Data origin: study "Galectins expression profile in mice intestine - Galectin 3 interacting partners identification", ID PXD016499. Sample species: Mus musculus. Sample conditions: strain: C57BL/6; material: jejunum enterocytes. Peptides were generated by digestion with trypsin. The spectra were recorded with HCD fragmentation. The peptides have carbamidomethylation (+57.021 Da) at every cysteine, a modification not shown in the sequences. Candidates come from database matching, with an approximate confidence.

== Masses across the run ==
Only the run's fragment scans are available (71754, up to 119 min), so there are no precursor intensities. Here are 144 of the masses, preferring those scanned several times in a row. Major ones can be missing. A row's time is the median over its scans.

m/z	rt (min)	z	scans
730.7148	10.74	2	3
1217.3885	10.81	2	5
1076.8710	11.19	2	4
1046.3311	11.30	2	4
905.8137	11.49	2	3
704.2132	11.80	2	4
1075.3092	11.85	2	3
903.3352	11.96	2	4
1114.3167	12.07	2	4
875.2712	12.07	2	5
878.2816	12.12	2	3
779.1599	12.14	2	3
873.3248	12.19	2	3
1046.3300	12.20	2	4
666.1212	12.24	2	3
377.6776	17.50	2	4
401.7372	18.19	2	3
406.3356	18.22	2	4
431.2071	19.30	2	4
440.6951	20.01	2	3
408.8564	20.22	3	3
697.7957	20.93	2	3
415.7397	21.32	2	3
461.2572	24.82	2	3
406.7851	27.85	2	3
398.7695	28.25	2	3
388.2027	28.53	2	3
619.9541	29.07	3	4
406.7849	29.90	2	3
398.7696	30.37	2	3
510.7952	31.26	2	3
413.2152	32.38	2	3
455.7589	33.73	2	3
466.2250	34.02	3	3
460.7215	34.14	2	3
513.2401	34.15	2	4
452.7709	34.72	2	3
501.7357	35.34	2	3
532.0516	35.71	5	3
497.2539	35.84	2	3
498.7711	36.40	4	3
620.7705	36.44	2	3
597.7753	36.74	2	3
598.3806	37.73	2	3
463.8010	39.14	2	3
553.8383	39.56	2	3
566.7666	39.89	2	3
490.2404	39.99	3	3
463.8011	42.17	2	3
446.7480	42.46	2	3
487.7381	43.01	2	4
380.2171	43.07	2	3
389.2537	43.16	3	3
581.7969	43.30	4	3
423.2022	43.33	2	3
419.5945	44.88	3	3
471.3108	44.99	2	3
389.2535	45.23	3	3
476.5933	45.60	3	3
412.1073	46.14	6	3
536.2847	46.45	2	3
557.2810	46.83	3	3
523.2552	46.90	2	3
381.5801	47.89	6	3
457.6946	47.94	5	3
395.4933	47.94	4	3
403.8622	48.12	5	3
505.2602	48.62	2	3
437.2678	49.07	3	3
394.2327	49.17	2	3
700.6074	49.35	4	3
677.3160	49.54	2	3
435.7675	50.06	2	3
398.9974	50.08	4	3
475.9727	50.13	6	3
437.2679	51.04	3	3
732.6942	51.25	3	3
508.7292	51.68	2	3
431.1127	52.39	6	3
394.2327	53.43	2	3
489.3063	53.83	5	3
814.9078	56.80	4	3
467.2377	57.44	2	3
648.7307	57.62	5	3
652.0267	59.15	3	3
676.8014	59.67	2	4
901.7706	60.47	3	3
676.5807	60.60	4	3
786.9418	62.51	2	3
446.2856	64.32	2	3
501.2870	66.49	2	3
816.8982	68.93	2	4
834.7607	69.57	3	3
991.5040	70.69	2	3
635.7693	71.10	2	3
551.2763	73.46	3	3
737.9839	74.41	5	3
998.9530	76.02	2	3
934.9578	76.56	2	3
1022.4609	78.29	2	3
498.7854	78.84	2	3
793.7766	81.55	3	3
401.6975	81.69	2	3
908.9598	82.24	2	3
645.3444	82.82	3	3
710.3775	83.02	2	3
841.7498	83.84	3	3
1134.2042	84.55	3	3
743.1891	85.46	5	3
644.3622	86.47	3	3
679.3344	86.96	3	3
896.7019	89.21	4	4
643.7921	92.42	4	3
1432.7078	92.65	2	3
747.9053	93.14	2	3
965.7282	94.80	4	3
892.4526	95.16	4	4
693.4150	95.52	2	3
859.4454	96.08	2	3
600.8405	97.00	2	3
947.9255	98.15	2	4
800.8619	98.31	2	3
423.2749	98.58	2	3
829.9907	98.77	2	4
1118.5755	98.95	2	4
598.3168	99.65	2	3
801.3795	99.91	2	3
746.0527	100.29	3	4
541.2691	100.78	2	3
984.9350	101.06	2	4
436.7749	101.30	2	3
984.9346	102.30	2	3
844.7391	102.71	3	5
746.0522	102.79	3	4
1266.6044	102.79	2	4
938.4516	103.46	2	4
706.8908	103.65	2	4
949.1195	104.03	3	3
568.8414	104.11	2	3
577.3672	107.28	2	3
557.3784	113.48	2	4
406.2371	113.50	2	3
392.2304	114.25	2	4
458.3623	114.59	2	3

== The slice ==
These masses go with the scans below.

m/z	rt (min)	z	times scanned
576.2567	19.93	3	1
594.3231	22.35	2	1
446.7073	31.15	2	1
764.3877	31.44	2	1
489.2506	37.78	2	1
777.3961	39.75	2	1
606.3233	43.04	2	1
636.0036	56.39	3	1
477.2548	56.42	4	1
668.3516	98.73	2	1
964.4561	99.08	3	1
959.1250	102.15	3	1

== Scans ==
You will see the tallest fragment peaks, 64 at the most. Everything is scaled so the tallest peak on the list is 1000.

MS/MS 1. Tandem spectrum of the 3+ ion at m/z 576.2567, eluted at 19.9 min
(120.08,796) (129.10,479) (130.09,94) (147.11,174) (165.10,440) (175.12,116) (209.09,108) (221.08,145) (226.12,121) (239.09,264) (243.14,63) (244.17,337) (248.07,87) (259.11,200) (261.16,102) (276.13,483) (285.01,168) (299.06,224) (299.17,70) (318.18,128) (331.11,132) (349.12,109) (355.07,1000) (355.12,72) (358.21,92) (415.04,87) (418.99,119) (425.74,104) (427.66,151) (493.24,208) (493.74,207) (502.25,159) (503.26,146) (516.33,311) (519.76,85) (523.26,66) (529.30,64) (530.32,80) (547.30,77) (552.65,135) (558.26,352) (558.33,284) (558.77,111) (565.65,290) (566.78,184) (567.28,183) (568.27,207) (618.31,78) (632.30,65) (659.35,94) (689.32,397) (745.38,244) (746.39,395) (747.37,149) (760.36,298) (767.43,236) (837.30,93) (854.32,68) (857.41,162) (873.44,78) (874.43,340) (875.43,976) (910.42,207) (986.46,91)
Possible identities:
1. QHQGQCDLAGEGQGGGK | 90%
Annotation: y1-H2O+ = 129.10; y1-NH3+ = 130.09; y1+ = 147.11; y3-H2O+ = 243.14; y3+ = 261.16; y4+ = 318.18; b7++ = 427.66; y6+ = 503.26; y7+ = 632.30; y8+ = 689.32; y9+ = 760.36; b7-NH3+ = 837.30; b7+ = 854.32; y10+ = 873.44

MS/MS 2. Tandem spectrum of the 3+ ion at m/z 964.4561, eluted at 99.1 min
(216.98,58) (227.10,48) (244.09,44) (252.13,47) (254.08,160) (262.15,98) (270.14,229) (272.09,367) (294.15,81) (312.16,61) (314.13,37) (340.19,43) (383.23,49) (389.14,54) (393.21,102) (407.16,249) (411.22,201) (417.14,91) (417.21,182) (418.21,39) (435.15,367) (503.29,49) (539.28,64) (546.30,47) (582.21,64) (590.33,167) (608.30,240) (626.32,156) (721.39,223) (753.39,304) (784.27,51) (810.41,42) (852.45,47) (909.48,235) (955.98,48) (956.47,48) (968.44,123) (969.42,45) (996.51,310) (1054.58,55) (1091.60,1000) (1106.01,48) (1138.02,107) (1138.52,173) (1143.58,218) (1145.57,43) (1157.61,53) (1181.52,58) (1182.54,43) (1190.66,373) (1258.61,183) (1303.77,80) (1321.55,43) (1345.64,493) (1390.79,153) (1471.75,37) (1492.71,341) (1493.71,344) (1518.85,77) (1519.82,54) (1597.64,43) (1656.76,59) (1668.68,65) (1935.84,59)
Possible identities:
1. [Acetyl]-LNFLSPELPAVAEFSTNETM[Oxidation]GHSADR | 30%
Annotation: b2-H2O+ = 252.13; b2+ = 270.14; b3+ = 417.21; y18++ = 968.44; y21++ = 1138.02; y21++ M+1 = 1138.52; y22++ = 1181.52; y12+ = 1321.55; y14+ = 1597.64; y15+ = 1668.68; y18+ = 1935.84

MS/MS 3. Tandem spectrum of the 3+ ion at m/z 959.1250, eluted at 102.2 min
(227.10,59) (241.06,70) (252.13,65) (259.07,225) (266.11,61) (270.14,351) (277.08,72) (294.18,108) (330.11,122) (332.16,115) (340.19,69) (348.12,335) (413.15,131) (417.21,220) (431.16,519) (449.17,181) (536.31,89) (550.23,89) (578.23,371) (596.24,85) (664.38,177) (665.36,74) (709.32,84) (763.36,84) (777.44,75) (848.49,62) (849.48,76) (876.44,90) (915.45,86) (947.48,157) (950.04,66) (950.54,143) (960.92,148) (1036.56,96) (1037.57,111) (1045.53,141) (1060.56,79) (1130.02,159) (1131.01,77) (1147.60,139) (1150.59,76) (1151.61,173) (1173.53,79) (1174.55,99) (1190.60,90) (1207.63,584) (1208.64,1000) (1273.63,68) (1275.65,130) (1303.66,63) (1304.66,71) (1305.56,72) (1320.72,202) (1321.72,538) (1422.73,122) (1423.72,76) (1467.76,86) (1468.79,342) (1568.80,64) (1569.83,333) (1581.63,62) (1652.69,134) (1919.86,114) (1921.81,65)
Possible identities:
1. [Acetyl]-LNFLSPELPAVAEFSTNETMGHSADR | 35%
Annotation: b2-H2O+ = 252.13; b2+ = 270.14; b3+ = 417.21; y10-H2O++ = 550.23; y21++ = 1130.02; y22++ = 1173.53; y12+ = 1305.56; y14+ = 1581.63; y15+ = 1652.69; y18+ = 1919.86

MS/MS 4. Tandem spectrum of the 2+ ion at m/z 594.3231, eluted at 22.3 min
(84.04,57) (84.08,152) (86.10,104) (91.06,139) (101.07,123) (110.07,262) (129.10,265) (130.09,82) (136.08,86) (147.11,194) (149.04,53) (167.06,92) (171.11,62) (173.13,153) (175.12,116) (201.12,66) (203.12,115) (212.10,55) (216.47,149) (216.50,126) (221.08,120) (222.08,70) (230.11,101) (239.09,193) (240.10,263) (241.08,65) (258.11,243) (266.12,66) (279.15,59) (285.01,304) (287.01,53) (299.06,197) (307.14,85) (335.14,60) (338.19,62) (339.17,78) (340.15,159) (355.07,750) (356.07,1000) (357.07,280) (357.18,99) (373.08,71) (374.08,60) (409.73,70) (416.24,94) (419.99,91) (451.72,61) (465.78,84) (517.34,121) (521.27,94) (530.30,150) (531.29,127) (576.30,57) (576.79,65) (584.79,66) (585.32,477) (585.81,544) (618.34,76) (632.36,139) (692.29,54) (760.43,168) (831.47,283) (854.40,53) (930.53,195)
Possible identities:
1. QEVAQDTLRK | 99%
Annotation: imm(E-H2O) = 84.04; imm(K-NH3) = 84.08; imm(L/I) = 86.10; a1+ = 101.07; y1-H2O+ = 129.10; y1-NH3+ = 130.09; y1+ = 147.11; a2+ = 230.11; b2-H2O+ = 240.10; b2-NH3+ = 241.08; b2+ = 258.11; b3-H2O+ = 339.17; b3-NH3+ = 340.15; b3+ = 357.18; y7++ = 416.24; y8++ = 465.78; y4+ = 517.34; b9++ = 521.27; y9++ = 530.30; parent-H2O++ = 585.32; parent-NH3++ = 585.81; y5+ = 632.36; y6+ = 760.43; y7+ = 831.47; y8+ = 930.53

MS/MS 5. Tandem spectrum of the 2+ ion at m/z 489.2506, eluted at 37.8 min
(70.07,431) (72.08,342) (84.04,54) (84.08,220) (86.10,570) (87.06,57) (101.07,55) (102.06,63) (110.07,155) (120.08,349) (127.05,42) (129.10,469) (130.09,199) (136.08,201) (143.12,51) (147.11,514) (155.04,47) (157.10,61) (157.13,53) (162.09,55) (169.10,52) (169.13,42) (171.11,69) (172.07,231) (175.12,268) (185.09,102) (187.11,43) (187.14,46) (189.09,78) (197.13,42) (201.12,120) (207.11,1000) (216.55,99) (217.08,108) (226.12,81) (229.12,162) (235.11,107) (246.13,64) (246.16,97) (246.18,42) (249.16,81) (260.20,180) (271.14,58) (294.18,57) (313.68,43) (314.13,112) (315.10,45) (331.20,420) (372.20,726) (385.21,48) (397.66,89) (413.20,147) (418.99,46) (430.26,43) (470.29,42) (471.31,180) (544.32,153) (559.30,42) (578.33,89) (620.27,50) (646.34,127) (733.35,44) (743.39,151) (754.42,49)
Possible identities:
1. SFPSEVPSK | 99%
Annotation: imm(P) = 70.07; imm(V) = 72.08; imm(E-H2O) = 84.04; imm(K-NH3) = 84.08; imm(E) = 102.06; imm(F) = 120.08; y1-H2O+ = 129.10; y1-NH3+ = 130.09; y1+ = 147.11; internal-PS-CO = 157.10; internal-VP-CO = 169.13; internal-PS = 185.09; internal-SE-CO = 189.09; internal-VP = 197.13; internal-EV-CO = 201.12; a2+ = 207.11; internal-SE = 217.08; internal-EV = 229.12; b2+ = 235.11; internal-PSE = 314.13; y3+ = 331.20; y7++ = 372.20; internal-PSEV = 413.20; y4+ = 430.26; y5+ = 559.30; y6+ = 646.34; y7+ = 743.39

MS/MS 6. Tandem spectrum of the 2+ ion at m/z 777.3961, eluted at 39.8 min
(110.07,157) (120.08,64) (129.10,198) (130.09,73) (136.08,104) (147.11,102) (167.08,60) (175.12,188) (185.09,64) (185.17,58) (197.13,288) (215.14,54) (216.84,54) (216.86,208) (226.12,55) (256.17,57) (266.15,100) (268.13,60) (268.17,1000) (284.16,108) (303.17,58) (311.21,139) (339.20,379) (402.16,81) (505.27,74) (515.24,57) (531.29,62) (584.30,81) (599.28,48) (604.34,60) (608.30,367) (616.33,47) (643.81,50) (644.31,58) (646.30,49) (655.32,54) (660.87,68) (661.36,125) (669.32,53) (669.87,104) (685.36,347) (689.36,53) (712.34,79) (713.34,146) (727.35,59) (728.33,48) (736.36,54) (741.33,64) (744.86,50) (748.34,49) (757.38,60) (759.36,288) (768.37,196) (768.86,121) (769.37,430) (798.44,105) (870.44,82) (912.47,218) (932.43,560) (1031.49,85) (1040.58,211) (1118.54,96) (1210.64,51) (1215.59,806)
Possible identities:
1. [Delta:H(2)C(2)]-LGAAPSVYGGAGGHGTR | 90%
Annotation: imm(H) = 110.07; imm(Y) = 136.08; internal-PS-H2O = 167.08; y1+ = 175.12; internal-PS = 185.09; b2+ = 197.13; internal-PSV-H2O = 266.15; b3+ = 268.17; internal-PSV = 284.16; a4+ = 311.21; b4+ = 339.20; b6-H2O+ = 505.27; y6+ = 584.30; y13-H2O++ = 599.28; b7-H2O+ = 604.34; y13++ = 608.30; y14++ = 643.81; y14++ M+1 = 644.31; y7+ = 655.32; y8+ = 712.34; y9+ = 769.37; y10+ = 932.43; y11+ = 1031.49; y12+ = 1118.54; y13+ = 1215.59

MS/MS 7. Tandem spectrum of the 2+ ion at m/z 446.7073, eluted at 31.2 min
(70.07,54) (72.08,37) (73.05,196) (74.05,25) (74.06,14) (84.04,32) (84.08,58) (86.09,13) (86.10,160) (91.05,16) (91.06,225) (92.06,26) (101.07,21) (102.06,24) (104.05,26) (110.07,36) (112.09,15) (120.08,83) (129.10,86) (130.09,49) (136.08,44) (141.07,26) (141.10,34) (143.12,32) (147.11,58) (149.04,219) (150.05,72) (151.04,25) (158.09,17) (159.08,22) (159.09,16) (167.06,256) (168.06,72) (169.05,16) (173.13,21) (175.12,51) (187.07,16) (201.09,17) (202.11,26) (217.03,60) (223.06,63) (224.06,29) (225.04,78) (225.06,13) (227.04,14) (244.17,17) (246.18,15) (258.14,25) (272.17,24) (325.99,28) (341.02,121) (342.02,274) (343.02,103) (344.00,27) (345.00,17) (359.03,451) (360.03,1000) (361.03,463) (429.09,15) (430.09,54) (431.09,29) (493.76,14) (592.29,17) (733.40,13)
Possible identities: no reliable match

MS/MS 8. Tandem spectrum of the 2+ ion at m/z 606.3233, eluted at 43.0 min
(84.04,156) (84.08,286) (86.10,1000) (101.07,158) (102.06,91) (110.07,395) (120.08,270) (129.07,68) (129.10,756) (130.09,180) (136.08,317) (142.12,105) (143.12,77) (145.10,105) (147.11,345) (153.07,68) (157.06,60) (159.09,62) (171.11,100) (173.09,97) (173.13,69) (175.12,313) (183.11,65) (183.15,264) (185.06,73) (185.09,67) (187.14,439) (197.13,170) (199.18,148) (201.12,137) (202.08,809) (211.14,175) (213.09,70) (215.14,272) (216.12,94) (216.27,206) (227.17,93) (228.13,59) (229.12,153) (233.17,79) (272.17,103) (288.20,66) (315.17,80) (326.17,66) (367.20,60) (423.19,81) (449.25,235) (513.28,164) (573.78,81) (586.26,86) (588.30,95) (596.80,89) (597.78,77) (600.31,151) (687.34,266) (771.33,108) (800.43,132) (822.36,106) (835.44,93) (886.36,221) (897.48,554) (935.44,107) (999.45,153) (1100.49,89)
Possible identities:
1. SNLPLSSPSPGR | 99%
Annotation: imm(L/I) = 86.10; y1+ = 175.12; b2-NH3+ = 185.06; b2+ = 202.08; b3+ = 315.17; y9++ = 449.25; y5+ = 513.28; y6+ = 600.31; y7+ = 687.34; y8+ = 800.43; y9+ = 897.48

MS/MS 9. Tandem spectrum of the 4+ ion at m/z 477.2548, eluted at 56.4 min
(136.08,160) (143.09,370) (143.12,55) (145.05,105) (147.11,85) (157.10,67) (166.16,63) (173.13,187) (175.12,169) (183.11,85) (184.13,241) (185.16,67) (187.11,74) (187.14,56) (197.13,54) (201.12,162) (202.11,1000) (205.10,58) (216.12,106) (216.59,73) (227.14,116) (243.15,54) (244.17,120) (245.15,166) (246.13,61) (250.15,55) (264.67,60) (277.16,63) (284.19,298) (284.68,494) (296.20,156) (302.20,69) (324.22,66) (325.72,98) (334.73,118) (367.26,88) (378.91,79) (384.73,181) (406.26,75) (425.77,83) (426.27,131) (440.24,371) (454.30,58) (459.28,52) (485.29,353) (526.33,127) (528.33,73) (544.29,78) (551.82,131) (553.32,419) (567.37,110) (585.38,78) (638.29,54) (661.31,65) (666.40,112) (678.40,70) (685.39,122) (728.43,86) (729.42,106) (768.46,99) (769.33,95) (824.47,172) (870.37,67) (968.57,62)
Possible identities:
1. VTMGGDHSLAIGTIIGHAR | 90%
Annotation: a2+ = 173.13; y1+ = 175.12; b2-H2O+ = 183.11; b2+ = 201.12; y5++ = 277.16; y4+ = 440.24; y5+ = 553.32; y6+ = 666.40; y8+ = 824.47

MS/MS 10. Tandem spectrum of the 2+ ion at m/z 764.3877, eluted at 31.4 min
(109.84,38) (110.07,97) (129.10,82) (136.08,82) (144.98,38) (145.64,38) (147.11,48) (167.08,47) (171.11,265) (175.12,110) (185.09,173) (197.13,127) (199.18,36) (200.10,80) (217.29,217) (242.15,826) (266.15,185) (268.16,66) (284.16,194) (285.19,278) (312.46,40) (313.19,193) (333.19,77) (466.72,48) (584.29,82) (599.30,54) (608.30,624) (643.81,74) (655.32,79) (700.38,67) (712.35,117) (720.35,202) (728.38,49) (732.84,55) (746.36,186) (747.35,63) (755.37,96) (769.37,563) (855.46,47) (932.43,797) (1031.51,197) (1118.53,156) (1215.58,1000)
Against scan 6, this peptide measures about 26.02 Da lighter. Shared peaks include scan 6's y8+, y9+, y10+, y11+, y12+, y13+, y13++ and y14++. Moved by the same mass: that scan's b2+ to 171.11, b3+ to 242.15, b4+ to 313.19.
Possible identities:
1. LGAAPSVYGGAGGHGTR | 99%
Annotation: imm(H) = 110.07; imm(Y) = 136.08; internal-PS-H2O = 167.08; b2+ = 171.11; y1+ = 175.12; internal-PS = 185.09; internal-GAA = 200.10; b3+ = 242.15; internal-PSV-H2O = 266.15; internal-PSV = 284.16; a4+ = 285.19; b4+ = 313.19; y3+ = 333.19; y10++ = 466.72; y6+ = 584.29; y13++ = 608.30; y14++ = 643.81; y7+ = 655.32; y8+ = 712.35; y9+ = 769.37; y10+ = 932.43; y11+ = 1031.51; y12+ = 1118.53; y13+ = 1215.58

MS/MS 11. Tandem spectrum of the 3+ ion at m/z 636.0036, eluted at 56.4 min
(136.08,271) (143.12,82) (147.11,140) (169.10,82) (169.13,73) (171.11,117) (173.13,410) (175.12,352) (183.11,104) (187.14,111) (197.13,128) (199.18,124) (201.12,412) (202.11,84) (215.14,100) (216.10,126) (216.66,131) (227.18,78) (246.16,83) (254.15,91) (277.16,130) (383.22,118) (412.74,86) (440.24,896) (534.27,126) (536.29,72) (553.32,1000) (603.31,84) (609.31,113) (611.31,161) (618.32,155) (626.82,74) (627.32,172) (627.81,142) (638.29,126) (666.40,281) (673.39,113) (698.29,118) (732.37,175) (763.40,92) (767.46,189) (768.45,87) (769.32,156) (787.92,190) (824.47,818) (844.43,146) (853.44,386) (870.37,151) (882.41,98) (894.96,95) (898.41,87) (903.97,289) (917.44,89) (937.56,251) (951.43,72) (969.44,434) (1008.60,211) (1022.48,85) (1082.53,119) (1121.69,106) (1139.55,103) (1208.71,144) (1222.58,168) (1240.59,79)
The same neutral mass as scan 9, at another charge and at about the same time. Shared peaks include scan 9's b2+, y1+, y4+, y5+, y5++, y6+ and y8+.
Possible identities:
1. VTMGGDHSLAIGTIIGHAR | 99%
Annotation: internal-IG-CO = 143.12; internal-IG = 171.11; a2+ = 173.13; y1+ = 175.12; b2-H2O+ = 183.11; internal-TI-CO = 187.14; internal-TI-H2O = 197.13; internal-II-CO = 199.18; b2+ = 201.12; internal-TI = 215.14; internal-II = 227.18; y2+ = 246.16; y5++ = 277.16; y3+ = 383.22; y8++ = 412.74; y4+ = 440.24; y5+ = 553.32; y6+ = 666.40; y13++ = 673.39; b7+ = 698.29; y7+ = 767.46; y16++ = 787.92; y8+ = 824.47; y17-H2O++ = 844.43; y17++ = 853.44; y18-H2O++ = 894.96; b9+ = 898.41; y18++ = 903.97; y9+ = 937.56; b10-H2O+ = 951.43; b10+ = 969.44; y10+ = 1008.60; b11+ = 1082.53; b12+ = 1139.55; y12+ = 1208.71; b13-H2O+ = 1222.58; b13+ = 1240.59

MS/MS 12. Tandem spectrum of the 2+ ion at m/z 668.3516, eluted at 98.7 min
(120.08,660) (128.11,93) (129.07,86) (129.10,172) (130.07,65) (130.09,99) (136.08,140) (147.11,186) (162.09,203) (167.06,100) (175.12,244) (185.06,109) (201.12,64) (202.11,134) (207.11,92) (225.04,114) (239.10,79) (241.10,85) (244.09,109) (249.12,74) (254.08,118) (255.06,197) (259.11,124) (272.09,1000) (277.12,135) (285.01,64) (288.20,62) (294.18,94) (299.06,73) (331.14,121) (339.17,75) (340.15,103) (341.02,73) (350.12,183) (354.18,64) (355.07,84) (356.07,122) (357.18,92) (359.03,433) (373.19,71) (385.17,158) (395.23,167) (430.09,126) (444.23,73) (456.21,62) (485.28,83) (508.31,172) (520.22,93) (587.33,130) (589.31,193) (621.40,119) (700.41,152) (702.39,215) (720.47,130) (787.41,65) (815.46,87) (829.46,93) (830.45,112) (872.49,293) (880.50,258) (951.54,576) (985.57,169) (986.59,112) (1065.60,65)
Possible identities:
1. [Acetyl]-DNIACVILTFK | 75%
Annotation: imm(F) = 120.08; y1-H2O+ = 129.10; y1-NH3+ = 130.09; y1+ = 147.11; a2+ = 244.09; internal-TF = 249.12; b2-H2O+ = 254.08; b2-NH3+ = 255.06; b2+ = 272.09; y2+ = 294.18; internal-ACV = 331.14; a3+ = 357.18; internal-CVI = 373.19; b3+ = 385.17; y3+ = 395.23; internal-IACV = 444.23; b4+ = 456.21; y4+ = 508.31; y5+ = 621.40; y6+ = 720.47; y7+ = 880.50; y8+ = 951.54

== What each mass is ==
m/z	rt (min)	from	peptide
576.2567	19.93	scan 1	QHQGQCDLAGEGQGGGK
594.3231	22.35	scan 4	QEVAQDTLRK
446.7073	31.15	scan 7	unassigned
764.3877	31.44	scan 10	LGAAPSVYGGAGGHGTR
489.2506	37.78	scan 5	SFPSEVPSK
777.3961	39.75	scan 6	[Delta:H(2)C(2)]-LGAAPSVYGGAGGHGTR
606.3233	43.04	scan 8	SNLPLSSPSPGR
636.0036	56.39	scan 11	VTMGGDHSLAIGTIIGHAR
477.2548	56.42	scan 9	VTMGGDHSLAIGTIIGHAR
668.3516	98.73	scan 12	[Acetyl]-DNIACVILTFK (uncertain)
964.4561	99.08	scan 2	[Acetyl]-LNFLSPELPAVAEFSTNETM[Oxidation]GHSADR (only a guess)
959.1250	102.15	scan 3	[Acetyl]-LNFLSPELPAVAEFSTNETMGHSADR (only a guess)